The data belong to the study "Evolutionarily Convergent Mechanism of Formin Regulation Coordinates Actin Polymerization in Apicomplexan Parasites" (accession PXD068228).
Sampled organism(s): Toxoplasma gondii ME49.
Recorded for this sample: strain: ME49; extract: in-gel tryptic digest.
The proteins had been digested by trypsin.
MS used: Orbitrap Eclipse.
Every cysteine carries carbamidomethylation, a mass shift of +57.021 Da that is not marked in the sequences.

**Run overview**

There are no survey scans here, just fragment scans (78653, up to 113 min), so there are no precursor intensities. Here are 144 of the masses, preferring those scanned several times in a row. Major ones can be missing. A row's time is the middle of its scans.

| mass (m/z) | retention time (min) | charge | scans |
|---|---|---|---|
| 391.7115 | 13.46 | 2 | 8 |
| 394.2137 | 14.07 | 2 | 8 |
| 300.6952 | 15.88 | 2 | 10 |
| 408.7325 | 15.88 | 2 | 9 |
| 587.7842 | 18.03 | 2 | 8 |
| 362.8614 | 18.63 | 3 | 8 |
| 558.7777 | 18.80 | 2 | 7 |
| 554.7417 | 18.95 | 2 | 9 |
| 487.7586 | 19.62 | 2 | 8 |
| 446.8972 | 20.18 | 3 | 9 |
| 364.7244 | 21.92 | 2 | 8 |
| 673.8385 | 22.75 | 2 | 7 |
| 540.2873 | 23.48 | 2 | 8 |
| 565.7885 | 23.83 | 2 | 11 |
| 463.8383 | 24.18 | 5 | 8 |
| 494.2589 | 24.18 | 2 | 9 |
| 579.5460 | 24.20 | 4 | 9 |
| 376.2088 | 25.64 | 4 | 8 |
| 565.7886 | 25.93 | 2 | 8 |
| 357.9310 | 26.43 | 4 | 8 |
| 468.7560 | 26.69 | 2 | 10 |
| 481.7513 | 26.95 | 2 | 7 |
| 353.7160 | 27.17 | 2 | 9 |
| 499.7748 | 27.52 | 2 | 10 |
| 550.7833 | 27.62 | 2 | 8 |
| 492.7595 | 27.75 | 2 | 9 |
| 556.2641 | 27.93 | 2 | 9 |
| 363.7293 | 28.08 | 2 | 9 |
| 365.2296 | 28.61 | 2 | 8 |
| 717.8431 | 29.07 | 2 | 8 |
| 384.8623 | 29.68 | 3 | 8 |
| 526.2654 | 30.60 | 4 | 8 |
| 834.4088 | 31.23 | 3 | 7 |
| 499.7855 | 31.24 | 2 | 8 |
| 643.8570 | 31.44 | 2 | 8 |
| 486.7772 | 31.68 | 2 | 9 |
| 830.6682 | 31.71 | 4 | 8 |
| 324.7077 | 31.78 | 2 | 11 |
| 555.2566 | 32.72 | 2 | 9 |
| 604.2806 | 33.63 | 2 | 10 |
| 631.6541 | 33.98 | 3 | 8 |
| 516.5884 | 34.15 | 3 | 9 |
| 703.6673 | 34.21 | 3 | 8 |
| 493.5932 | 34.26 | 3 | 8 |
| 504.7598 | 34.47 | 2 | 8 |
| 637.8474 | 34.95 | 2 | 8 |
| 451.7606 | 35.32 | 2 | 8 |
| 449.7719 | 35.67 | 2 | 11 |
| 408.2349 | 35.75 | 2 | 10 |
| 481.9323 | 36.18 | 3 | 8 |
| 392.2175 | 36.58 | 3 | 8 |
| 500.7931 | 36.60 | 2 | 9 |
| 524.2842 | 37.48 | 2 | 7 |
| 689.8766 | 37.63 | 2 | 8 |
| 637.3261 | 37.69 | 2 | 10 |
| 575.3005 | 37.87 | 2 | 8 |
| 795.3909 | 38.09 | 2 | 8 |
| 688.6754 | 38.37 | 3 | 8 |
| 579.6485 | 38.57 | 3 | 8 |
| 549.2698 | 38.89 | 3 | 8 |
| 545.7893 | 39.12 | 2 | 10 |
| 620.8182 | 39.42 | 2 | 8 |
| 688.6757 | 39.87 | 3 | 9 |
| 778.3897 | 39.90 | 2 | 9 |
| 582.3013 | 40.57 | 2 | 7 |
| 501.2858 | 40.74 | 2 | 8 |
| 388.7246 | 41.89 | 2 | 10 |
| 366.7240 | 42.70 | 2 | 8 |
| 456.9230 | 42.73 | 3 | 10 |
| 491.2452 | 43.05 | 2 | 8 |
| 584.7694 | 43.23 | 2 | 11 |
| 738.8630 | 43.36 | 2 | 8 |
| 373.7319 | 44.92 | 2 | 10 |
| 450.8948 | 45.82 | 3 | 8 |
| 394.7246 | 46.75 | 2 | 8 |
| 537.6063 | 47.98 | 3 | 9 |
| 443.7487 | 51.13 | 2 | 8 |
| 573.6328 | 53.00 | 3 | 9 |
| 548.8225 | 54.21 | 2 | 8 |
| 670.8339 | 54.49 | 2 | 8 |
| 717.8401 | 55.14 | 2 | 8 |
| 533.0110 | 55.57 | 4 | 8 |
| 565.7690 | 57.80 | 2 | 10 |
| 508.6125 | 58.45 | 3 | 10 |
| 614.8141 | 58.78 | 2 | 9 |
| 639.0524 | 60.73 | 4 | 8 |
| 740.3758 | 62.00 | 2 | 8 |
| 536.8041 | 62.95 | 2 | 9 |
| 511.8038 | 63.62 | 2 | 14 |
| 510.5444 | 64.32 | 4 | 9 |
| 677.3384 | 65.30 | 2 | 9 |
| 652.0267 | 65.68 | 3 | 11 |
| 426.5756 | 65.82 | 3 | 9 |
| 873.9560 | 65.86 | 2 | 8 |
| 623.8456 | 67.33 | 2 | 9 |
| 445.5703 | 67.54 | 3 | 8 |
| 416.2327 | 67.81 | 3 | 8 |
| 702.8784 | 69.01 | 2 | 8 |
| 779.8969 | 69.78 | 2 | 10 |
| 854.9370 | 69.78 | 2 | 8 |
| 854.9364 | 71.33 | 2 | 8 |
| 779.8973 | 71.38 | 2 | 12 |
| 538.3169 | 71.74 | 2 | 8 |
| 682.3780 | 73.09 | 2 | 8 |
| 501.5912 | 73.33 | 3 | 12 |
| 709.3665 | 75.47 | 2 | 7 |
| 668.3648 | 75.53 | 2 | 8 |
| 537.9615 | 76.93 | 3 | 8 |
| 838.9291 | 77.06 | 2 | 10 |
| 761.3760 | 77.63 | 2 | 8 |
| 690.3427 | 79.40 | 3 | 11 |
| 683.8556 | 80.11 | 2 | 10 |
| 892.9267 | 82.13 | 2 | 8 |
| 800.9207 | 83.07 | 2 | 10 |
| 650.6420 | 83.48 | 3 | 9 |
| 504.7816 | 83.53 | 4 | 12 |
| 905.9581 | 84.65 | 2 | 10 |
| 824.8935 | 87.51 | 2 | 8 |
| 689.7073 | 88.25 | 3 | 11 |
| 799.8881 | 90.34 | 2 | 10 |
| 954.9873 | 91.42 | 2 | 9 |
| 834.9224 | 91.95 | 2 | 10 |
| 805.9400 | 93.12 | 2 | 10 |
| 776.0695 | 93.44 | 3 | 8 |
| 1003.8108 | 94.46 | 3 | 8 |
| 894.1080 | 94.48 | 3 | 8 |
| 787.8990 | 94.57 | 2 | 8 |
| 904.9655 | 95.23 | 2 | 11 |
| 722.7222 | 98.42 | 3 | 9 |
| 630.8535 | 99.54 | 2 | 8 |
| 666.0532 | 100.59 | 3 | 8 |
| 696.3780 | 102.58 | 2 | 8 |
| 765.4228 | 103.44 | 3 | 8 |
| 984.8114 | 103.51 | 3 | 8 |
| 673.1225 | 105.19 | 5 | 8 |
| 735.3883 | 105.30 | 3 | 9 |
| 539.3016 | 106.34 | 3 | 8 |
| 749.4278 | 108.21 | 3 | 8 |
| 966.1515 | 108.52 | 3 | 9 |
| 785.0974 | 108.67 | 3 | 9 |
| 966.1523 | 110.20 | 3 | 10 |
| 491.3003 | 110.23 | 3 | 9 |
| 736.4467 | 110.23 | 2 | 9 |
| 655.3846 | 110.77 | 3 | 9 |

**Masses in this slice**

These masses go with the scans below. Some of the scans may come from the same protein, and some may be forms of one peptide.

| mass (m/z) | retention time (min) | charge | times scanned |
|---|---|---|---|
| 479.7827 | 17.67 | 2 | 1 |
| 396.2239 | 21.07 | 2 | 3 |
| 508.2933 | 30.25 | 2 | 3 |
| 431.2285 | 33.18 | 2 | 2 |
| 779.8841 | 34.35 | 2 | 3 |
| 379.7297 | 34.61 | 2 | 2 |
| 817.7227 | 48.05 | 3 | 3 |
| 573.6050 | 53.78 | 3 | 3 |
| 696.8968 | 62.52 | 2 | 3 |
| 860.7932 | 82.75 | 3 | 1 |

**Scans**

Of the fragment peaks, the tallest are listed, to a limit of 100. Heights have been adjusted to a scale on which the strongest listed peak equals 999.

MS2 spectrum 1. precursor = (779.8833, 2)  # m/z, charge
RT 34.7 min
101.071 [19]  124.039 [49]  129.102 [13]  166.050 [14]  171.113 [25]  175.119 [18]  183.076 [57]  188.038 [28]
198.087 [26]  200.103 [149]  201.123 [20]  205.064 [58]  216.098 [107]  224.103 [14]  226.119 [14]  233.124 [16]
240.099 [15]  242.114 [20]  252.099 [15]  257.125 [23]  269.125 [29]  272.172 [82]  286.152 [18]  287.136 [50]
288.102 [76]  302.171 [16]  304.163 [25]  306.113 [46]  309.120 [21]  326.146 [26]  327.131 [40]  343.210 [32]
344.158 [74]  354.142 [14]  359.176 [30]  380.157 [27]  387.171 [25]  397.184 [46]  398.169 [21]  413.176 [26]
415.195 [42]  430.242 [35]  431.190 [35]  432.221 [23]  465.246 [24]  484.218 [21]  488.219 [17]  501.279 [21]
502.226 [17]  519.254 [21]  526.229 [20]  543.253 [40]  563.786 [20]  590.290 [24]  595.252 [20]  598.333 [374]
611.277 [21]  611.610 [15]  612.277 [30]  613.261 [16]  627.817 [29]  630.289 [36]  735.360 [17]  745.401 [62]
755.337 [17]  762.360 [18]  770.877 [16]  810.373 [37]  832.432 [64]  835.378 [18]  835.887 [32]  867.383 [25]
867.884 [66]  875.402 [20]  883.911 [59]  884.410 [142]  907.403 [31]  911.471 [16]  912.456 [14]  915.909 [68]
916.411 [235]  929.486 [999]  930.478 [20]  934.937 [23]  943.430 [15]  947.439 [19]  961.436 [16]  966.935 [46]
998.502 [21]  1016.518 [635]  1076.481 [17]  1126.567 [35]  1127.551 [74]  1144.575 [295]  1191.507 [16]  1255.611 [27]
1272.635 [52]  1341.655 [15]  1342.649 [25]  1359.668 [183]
Matched peaks: 175.12 is y1 +R | 272.17 is y2 +P | 343.21 is y3 +A | 430.24 is y4 +S | 501.28 is y5 +A | 598.33 is y6 +P | 745.40 is y7 +F | 832.43 is y8 +S | 929.49 is y9 +P | 465.25 is y9(2+) | 1016.52 is y10 +S | 1144.58 is y11 +Q | 1272.64 is y12 +Q | 1359.67 is y13 +S | 200.10 is b2 +AQ | 287.14 is b3 +S | 415.20 is b4 +Q | 543.25 is b5 +Q | 630.29 is b6 +S | 961.44 is b9 +PSF | 911.47 is y9-H2O | 912.46 is y9-NH3 | 998.50 is y10-H2O | 1126.57 is y11-H2O | 1127.55 is y11-NH3 | 563.79 is y11-H2O(2+) | 1255.61 is y12-NH3 | 627.82 is y12-H2O(2+) | 1341.66 is y13-H2O | 1342.65 is y13-NH3 | 735.36 is y14-H2O(2+) | 183.08 is b2-NH3 | 269.13 is b3-H2O | 397.18 is b4-H2O | 398.17 is b4-NH3 | 526.23 is b5-NH3 | 612.28 is b6-H2O | 613.26 is b6-NH3 | 943.43 is b9-H2O | 770.88 is precursor-H2O(2+) | 198.09 is int QS-H2O | 216.10 is int QS | 257.13 is int QQ | 326.15 is int QSQ-H2O | 344.16 is int QSQ | 431.19 is int SQQS | 101.07 is imm. Q
Best match: AQSQQSPSFPASAPR
Match confidence: 99%
Protein: Uncharacterized protein (TGME49_315270, A0A125YNA3)
Apparently also in the isolation window: GM(+15.99)TVTPPQAM(+15.99)VDEHGYANNGSK (3+, m/z 779.35): 205.06 is b2 | 306.11 is b3 | 519.25 is y5 | 590.29 is y6 | 810.37 is y8 | 947.44 is y9 | 1076.48 is y10 | 1191.51 is y11

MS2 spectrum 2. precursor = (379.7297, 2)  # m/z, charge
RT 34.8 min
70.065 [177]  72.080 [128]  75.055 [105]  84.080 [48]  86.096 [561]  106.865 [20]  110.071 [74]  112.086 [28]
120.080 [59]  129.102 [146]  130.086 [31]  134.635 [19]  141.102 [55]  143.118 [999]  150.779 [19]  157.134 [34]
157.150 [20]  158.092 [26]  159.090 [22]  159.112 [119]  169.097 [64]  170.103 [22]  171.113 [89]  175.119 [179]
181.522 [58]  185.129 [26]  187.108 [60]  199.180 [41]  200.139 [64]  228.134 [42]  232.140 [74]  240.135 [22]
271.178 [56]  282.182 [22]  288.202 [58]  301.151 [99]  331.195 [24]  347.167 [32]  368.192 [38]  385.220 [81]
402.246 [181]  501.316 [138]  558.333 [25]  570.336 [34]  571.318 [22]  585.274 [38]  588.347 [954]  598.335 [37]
Matched peaks: 175.12 is y1 +R | 288.20 is y2 +L | 402.25 is y3 +N | 501.32 is y4 +V | 588.35 is y5 +S | 171.11 is b2 +GI | 158.09 is y1-NH3 | 271.18 is y2-NH3 | 385.22 is y3-NH3 | 570.34 is y5-H2O | 571.32 is y5-NH3 | 240.14 is b3-H2O | 143.12 is a2 | 159.11 is int SV-CO | 169.10 is int SV-H2O | 187.11 is int SV | 200.14 is int NL-CO | 228.13 is int NL | 301.15 is int SVN | 72.08 is imm. V | 86.10 is imm. L/I | 112.09 is imm. R-NH3
Best match: GISVNLR
Match confidence: 99%
Protein: Uncharacterized protein (TGME49_315270, A0A125YNA3)

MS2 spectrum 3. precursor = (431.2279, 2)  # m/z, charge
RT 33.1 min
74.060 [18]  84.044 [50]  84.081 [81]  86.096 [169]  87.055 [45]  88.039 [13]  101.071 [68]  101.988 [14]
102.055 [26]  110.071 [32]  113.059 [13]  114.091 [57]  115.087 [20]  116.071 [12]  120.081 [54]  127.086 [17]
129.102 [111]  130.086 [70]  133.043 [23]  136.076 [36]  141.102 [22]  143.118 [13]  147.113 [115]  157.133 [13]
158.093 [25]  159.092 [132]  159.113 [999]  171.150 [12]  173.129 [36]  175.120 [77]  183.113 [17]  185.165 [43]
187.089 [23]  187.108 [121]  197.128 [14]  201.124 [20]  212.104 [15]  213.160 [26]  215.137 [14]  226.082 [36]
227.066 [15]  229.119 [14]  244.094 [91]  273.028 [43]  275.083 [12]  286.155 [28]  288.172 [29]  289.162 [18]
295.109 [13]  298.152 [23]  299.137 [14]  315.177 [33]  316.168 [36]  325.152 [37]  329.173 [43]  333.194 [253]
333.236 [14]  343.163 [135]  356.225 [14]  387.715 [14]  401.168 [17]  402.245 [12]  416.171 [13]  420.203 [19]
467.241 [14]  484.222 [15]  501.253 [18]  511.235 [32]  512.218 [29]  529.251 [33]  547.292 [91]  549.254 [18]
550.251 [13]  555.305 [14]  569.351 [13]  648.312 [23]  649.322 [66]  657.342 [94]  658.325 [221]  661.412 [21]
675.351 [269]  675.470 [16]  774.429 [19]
Matched peaks: 147.11 is y1 +K | 333.19 is y2 +W | 547.29 is y4 +DV | 675.35 is y5 +Q | 774.43 is y6 +V | 387.72 is y6(2+) | 187.11 is b2 +SV | 129.10 is y1-H2O | 130.09 is y1-NH3 | 316.17 is y2-NH3 | 657.34 is y5-H2O | 658.33 is y5-NH3 | 329.17 is y5-H2O(2+) | 159.11 is a2 | 244.09 is int QD | 286.16 is int VW | 343.16 is int VQD | 84.04 is imm. Q-NH3 | 84.08 is imm. K-NH3 | 88.04 is imm. D | 101.07 is imm. Q | 159.09 is imm. W
Best match: SVQDVWK
Match confidence: 99%
Protein: Uncharacterized protein (TGME49_315270, A0A125YNA3)

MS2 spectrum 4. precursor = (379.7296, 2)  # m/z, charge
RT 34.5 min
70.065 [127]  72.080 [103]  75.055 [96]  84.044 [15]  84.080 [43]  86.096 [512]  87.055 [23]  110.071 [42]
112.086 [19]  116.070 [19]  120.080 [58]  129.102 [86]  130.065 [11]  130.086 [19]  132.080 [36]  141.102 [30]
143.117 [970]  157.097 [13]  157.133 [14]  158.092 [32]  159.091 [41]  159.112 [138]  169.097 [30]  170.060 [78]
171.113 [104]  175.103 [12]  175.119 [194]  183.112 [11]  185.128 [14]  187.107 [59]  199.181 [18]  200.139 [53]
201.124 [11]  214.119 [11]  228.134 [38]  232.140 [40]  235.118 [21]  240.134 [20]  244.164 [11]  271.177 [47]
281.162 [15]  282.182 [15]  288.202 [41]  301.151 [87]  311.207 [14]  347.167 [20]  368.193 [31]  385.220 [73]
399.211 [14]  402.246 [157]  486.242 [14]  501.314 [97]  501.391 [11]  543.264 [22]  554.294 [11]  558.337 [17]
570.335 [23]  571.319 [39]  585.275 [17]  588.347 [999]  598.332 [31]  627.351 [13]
The same precursor as scan 2 and at about the same time. Recurring here: that scan's b2, y1, y2, y3, y4 and y5.
Matched peaks: 175.12 is y1 +R | 288.20 is y2 +L | 402.25 is y3 +N | 501.31 is y4 +V | 588.35 is y5 +S | 171.11 is b2 +GI | 158.09 is y1-NH3 | 271.18 is y2-NH3 | 385.22 is y3-NH3 | 570.34 is y5-H2O | 571.32 is y5-NH3 | 240.13 is b3-H2O | 143.12 is a2 | 159.11 is int SV-CO | 169.10 is int SV-H2O | 183.11 is int IS-H2O | 187.11 is int SV | 200.14 is int NL-CO | 201.12 is int IS | 214.12 is int VN | 228.13 is int NL | 301.15 is int SVN | 72.08 is imm. V | 86.10 is imm. L/I | 87.06 is imm. N | 112.09 is imm. R-NH3
Best match: GISVNLR
Match confidence: 99%
Protein: Uncharacterized protein (TGME49_315270, A0A125YNA3)

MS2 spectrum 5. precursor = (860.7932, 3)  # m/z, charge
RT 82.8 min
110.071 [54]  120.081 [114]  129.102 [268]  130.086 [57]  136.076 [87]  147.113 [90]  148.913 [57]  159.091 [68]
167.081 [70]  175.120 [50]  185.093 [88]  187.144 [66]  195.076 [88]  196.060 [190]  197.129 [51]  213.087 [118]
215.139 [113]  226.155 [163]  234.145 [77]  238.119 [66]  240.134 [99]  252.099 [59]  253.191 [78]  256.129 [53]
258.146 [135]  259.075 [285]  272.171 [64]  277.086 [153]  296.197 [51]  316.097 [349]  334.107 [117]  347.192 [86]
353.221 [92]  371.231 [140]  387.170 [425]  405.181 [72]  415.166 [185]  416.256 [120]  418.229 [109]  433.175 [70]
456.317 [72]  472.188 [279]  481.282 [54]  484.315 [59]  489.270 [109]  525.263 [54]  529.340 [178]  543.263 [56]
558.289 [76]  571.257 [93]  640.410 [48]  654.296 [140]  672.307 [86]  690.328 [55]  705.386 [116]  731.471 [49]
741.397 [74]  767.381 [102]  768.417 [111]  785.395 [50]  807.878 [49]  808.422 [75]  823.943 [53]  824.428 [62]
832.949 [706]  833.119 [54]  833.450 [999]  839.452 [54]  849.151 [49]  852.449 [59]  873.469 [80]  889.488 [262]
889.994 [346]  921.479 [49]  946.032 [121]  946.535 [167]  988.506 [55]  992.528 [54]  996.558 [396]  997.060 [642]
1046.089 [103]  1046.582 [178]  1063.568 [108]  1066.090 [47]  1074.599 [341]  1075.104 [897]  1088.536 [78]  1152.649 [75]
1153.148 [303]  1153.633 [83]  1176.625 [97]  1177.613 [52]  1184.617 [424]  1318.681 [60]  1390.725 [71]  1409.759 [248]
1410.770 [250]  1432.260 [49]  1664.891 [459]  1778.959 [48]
Matched peaks: 147.11 is y1 +K | 347.19 is y3 +AE | 418.23 is y4 +A | 489.27 is y5 +A | 873.47 is y9 | 988.51 is y10 +D | 1184.62 is y12 +PV | 1409.76 is y14 +PK | 705.39 is y14(2+) | 1664.89 is y17 +PSA | 832.95 is y17(2+) | 889.49 is y18(2+) +L | 946.03 is y19(2+) +L | 996.56 is y20(2+) +T | 1046.09 is y21(2+) +V | 1074.60 is y22(2+) +G | 1152.65 is y24(2+) +GV | 277.09 is b2 +EM(+15.99) | 334.11 is b3 +G | 433.18 is b4 +V | 129.10 is y1-H2O | 130.09 is y1-NH3 | 258.15 is y2-H2O | 823.94 is y17-H2O(2+) | 824.43 is y17-NH3(2+) | 1066.09 is y22-NH3(2+) | 213.09 is b2-CH4SO | 259.08 is b2-H2O | 316.10 is b3-H2O | 415.17 is b4-H2O | 472.19 is b5-H2O | 571.26 is b6-H2O | 672.31 is b7-H2O | 785.40 is b8-H2O | 405.18 is a4 | 238.12 is int PSA-H2O | 256.13 is int PSA | 371.23 is int GVTL | 833.45 is y17(2+)+i | 889.99 is y18(2+)+i | 946.54 is y19(2+)+i | 997.06 is y20(2+)+i | 1046.58 is y21(2+)+i | 1410.77 is y14+i
Best match: EM(+15.99)GVGVTLLPSAPKPVDEAALAAAEK
Match confidence: 99%
Protein: Uncharacterized protein (TGME49_315270, A0A125YNA3)

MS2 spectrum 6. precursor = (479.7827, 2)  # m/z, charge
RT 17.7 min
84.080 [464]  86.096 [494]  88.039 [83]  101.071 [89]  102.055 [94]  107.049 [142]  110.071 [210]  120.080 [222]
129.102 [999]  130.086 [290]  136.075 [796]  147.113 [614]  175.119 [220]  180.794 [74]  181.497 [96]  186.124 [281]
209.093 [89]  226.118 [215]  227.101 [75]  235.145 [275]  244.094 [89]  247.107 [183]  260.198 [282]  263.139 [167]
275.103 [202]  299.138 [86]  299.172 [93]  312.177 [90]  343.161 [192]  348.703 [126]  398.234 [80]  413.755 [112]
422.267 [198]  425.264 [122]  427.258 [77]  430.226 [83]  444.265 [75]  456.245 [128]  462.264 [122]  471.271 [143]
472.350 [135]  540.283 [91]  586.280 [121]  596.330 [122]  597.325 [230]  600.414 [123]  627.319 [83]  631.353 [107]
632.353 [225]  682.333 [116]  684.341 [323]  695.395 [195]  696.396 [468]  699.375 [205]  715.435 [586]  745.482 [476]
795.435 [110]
Matched peaks: 147.11 is y1 +K | 260.20 is y2 +I | 472.35 is y4 +VL | 600.41 is y5 +Q | 715.44 is y6 +D | 422.27 is y7(2+) +K | 586.28 is b5 | 699.38 is b6 +L | 129.10 is y1-H2O | 130.09 is y1-NH3 | 413.76 is y7-NH3(2+) | 226.12 is b2-H2O | 227.10 is b2-NH3 | 682.33 is b6-NH3 | 795.44 is b7-NH3 | 88.04 is a1 | 471.27 is precursor-NH3(2+) | 343.16 is int DQV | 456.25 is int DQVL | 84.08 is imm. K-NH3 | 86.10 is imm. L/I | 101.07 is imm. Q
Best match: DKDQVLIK
Match confidence: 99%
Protein: Uncharacterized protein (TGME49_315270, A0A125YNA3)

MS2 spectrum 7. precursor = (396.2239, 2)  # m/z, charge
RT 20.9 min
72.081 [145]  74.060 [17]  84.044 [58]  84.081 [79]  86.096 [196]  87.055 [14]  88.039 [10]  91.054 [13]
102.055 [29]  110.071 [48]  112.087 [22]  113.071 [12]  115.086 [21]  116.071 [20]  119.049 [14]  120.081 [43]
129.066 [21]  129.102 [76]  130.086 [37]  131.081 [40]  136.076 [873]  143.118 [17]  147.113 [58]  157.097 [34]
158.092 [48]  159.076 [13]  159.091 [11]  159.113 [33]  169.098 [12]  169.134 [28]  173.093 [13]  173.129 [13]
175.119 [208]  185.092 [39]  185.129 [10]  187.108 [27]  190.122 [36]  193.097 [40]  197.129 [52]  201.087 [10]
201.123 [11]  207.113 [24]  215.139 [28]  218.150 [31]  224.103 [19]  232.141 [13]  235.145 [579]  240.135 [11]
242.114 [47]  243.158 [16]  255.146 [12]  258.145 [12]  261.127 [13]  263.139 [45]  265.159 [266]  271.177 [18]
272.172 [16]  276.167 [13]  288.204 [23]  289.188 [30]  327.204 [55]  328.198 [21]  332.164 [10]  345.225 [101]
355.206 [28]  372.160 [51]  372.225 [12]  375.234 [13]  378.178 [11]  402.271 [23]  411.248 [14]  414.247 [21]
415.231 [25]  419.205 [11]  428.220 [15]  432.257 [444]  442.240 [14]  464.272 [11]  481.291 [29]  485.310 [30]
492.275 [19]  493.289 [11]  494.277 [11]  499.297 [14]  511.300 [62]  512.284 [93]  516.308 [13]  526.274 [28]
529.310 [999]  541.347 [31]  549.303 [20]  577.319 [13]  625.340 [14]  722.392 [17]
Matched peaks: 175.12 is y1 +R | 288.20 is y2 +I | 345.23 is y3 +G | 432.26 is y4 +S | 529.31 is y5 +P | 265.16 is y5(2+) | 263.14 is b2 +YV | 158.09 is y1-NH3 | 271.18 is y2-NH3 | 328.20 is y3-NH3 | 414.25 is y4-H2O | 415.23 is y4-NH3 | 511.30 is y5-H2O | 512.28 is y5-NH3 | 235.15 is a2 | 157.10 is int PS-CO | 169.13 is int VP-CO | 185.09 is int PS | 197.13 is int VP | 224.10 is int PSG-H2O | 240.14 is int SGI-H2O | 242.11 is int PSG | 258.15 is int SGI | 72.08 is imm. V | 86.10 is imm. L/I | 112.09 is imm. R-NH3 | 136.08 is imm. Y
Best match: YVPSGIR
Match confidence: 99%
Protein: Uncharacterized protein (TGME49_315270, A0A125YNA3)
Apparently also in the isolation window: YAETPVDVHR (3+, m/z 396.20): 411.25 is y3 | 526.27 is y4 | 625.34 is y5 | 722.39 is y6

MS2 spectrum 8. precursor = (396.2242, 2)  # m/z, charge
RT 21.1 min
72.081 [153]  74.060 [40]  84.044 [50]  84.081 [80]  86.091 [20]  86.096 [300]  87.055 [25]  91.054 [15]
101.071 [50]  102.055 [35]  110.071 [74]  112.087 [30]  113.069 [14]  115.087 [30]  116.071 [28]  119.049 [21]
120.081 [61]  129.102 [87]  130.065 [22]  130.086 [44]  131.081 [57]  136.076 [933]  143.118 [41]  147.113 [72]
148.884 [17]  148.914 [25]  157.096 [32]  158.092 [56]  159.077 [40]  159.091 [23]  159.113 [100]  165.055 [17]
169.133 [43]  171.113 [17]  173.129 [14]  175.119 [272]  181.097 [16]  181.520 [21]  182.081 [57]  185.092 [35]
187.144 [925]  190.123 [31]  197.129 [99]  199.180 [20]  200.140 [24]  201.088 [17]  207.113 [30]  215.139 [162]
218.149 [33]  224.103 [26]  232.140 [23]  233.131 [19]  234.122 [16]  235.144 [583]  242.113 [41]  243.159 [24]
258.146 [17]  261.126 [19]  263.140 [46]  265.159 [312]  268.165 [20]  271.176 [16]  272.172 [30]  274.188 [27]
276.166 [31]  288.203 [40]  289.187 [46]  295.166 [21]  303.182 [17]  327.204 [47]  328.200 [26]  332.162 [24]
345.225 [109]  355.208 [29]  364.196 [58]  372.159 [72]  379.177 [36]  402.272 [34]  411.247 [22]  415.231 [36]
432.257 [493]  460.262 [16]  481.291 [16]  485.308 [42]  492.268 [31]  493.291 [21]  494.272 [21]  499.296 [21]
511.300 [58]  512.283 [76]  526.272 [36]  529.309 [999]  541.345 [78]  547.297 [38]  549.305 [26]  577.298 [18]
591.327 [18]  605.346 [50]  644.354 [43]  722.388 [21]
The same precursor as scan 7 and at about the same time. Recurring here: scan 7's b2, y1, y2, y3, y4, y5 and y5(2+).
Matched peaks: 175.12 is y1 +R | 288.20 is y2 +I | 345.23 is y3 +G | 432.26 is y4 +S | 529.31 is y5 +P | 265.16 is y5(2+) | 263.14 is b2 +YV | 158.09 is y1-NH3 | 271.18 is y2-NH3 | 328.20 is y3-NH3 | 415.23 is y4-NH3 | 511.30 is y5-H2O | 512.28 is y5-NH3 | 235.14 is a2 | 143.12 is int GI-CO | 157.10 is int PS-CO | 169.13 is int VP-CO | 171.11 is int GI | 185.09 is int PS | 197.13 is int VP | 224.10 is int PSG-H2O | 242.11 is int PSG | 258.15 is int SGI | 72.08 is imm. V | 86.10 is imm. L/I | 112.09 is imm. R-NH3 | 136.08 is imm. Y
Best match: YVPSGIR
Match confidence: 99%
Protein: Uncharacterized protein (TGME49_315270, A0A125YNA3)

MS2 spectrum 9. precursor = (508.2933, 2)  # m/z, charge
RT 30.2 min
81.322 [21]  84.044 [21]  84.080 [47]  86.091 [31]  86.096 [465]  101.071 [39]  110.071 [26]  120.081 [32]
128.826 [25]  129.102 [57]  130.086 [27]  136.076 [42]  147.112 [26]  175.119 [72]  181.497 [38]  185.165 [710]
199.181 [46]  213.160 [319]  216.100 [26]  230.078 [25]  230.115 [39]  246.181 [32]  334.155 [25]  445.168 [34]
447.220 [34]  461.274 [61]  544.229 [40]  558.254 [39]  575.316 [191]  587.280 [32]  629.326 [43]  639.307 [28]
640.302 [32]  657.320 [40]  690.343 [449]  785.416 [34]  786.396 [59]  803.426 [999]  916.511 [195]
Matched peaks: 147.11 is y1 +K | 246.18 is y2 +V | 461.27 is y4 +SQ | 575.32 is y5 +N | 690.34 is y6 +D | 803.43 is y7 +L | 916.51 is y8 +L | 213.16 is b2 +VL | 129.10 is y1-H2O | 130.09 is y1-NH3 | 785.42 is y7-H2O | 786.40 is y7-NH3 | 185.17 is a2 | 216.10 is int SQ | 230.08 is int DN | 445.17 is int DNSQ | 84.04 is imm. Q-NH3 | 84.08 is imm. K-NH3 | 86.10 is imm. L/I | 101.07 is imm. Q
Best match: VLLDNSQVK
Match confidence: 99%
Protein: Uncharacterized protein (TGME49_315270, A0A125YNA3)

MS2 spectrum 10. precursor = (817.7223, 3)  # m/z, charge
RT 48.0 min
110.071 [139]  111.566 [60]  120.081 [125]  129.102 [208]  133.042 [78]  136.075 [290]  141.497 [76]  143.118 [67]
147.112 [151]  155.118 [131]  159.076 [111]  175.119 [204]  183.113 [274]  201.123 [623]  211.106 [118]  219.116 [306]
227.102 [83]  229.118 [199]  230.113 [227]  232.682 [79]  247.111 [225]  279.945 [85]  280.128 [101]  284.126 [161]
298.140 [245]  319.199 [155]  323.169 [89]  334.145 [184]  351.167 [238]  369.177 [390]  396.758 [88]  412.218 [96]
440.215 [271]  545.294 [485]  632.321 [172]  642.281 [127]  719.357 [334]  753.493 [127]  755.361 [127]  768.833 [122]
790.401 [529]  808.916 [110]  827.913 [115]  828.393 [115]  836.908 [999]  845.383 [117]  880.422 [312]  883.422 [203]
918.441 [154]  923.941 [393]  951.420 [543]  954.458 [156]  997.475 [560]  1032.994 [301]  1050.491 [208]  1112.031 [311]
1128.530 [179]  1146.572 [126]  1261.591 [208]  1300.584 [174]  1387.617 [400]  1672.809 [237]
Matched peaks: 147.11 is y1 +K | 319.20 is y3 +TA | 545.29 is y5 +PE | 632.32 is y6 +S | 719.36 is y7 +S | 790.40 is y8 +A | 918.44 is y9 +Q | 1146.57 is y11 +DL | 1261.59 is y12 +D | 1672.81 is y16 | 836.91 is y16(2+) | 880.42 is y17(2+) +S | 923.94 is y18(2+) +S | 997.48 is y19(2+) +F | 1032.99 is y20(2+) +A | 1112.03 is y22(2+) +SA | 229.12 is b2 +EV | 129.10 is y1-H2O | 827.91 is y16-H2O(2+) | 828.39 is y16-NH3(2+) | 211.11 is b2-H2O | 298.14 is b3-H2O | 369.18 is b4-H2O | 440.22 is b5-H2O | 201.12 is a2 | 159.08 is int SA | 227.10 is int PE | 230.11 is int SAA | 284.13 is int PGE | 412.22 is int PGEK | 120.08 is imm. F
Best match: EVSAAFSSPGEKDDLQASSPETAK
Match confidence: 99%
Protein: Uncharacterized protein (TGME49_315270, A0A125YNA3)

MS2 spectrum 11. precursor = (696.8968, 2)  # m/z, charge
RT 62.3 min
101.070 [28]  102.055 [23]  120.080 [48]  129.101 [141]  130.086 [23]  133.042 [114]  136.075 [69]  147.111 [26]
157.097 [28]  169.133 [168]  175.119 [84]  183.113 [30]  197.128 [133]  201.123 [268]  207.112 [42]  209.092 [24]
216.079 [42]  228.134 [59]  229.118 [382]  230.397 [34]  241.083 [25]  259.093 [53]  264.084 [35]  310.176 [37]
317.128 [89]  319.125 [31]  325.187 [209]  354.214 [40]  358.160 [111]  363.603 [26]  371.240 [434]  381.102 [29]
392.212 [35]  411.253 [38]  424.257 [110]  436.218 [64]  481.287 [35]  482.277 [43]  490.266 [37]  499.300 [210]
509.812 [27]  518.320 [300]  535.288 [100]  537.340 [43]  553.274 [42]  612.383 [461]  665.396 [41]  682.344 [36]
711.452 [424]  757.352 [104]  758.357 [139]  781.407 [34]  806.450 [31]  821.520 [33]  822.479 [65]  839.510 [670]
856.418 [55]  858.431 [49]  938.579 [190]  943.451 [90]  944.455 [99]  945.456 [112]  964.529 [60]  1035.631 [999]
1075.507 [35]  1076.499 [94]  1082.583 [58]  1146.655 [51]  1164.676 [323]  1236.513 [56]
Matched peaks: 175.12 is y1 +R | 371.24 is y3 +PV | 499.30 is y4 +Q | 612.38 is y5 +L | 711.45 is y6 +V | 839.51 is y7 +Q | 938.58 is y8 +V | 1035.63 is y9 +P | 518.32 is y9(2+) | 1164.68 is y10 +E | 229.12 is b2 +VE | 358.16 is b3 +E | 682.34 is b6 +PVQ | 781.41 is b7 +V | 354.21 is y3-NH3 | 481.29 is y4-H2O | 482.28 is y4-NH3 | 822.48 is y7-NH3 | 509.81 is y9-NH3(2+) | 1146.66 is y10-H2O | 201.12 is a2 | 169.13 is int PV-CO | 197.13 is int PV | 228.13 is int VQ | 241.08 is int EE-H2O | 259.09 is int EE | 325.19 is int PVQ | 424.26 is int PVQV | 537.34 is int PVQVL | 665.40 is int PVQVLQ | 101.07 is imm. Q | 102.06 is imm. E
Best match: VEEPVQVLQPVR
Match confidence: 99%
Protein: Uncharacterized protein (TGME49_315270, A0A125YNA3)

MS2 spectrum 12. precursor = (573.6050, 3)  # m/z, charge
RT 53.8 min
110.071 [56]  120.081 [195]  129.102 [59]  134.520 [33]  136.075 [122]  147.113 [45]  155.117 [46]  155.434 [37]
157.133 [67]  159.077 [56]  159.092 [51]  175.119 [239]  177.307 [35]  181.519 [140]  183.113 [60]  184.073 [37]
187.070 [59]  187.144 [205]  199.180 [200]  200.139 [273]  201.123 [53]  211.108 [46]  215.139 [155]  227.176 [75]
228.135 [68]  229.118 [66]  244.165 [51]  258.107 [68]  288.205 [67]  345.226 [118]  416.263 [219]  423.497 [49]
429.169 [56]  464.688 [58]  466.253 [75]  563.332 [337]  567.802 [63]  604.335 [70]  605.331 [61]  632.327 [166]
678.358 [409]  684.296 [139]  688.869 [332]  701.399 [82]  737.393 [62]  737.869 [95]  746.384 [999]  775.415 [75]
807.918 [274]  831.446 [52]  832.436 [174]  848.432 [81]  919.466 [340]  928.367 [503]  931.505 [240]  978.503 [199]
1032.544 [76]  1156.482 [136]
Matched peaks: 175.12 is y1 +R | 345.23 is y3 +AV | 416.26 is y4 +A | 563.33 is y5 +F | 678.36 is y6 +D | 684.30 is b6 | 928.37 is b8 +ED | 464.69 is b8(2+) | 1156.48 is b10 +LD | 120.08 is imm. F
Best match: APREDDEDLDFAAVR
Match confidence: 99%
Protein: Uncharacterized protein (TGME49_315270, A0A125YNA3)

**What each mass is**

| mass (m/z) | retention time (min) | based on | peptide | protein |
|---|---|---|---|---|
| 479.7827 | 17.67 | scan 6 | DKDQVLIK | Uncharacterized protein (A0A125YNA3) |
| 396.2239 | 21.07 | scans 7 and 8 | YVPSGIR | Uncharacterized protein (A0A125YNA3) |
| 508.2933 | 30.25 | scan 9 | VLLDNSQVK | Uncharacterized protein (A0A125YNA3) |
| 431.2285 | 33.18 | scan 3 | SVQDVWK | Uncharacterized protein (A0A125YNA3) |
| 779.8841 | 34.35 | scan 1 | AQSQQSPSFPASAPR | Uncharacterized protein (A0A125YNA3) |
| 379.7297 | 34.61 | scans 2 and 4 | GISVNLR | Uncharacterized protein (A0A125YNA3) |
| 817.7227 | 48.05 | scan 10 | EVSAAFSSPGEKDDLQASSPETAK | Uncharacterized protein (A0A125YNA3) |
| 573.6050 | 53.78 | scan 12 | APREDDEDLDFAAVR | Uncharacterized protein (A0A125YNA3) |
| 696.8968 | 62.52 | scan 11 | VEEPVQVLQPVR | Uncharacterized protein (A0A125YNA3) |
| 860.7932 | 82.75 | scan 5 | EM(+15.99)GVGVTLLPSAPKPVDEAALAAAEK | Uncharacterized protein (A0A125YNA3) |

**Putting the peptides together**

- Scans 1, 2, 3, 4, 5, 6, 7, 8, 9, 10, 11 and 12: 10 peptides of Uncharacterized protein (TGME49_315270, A0A125YNA3). These scans cover residues 7-13, 18-43, 198-212, 360-383, 453-464, 482-503 and 646-669 of its 780 residues.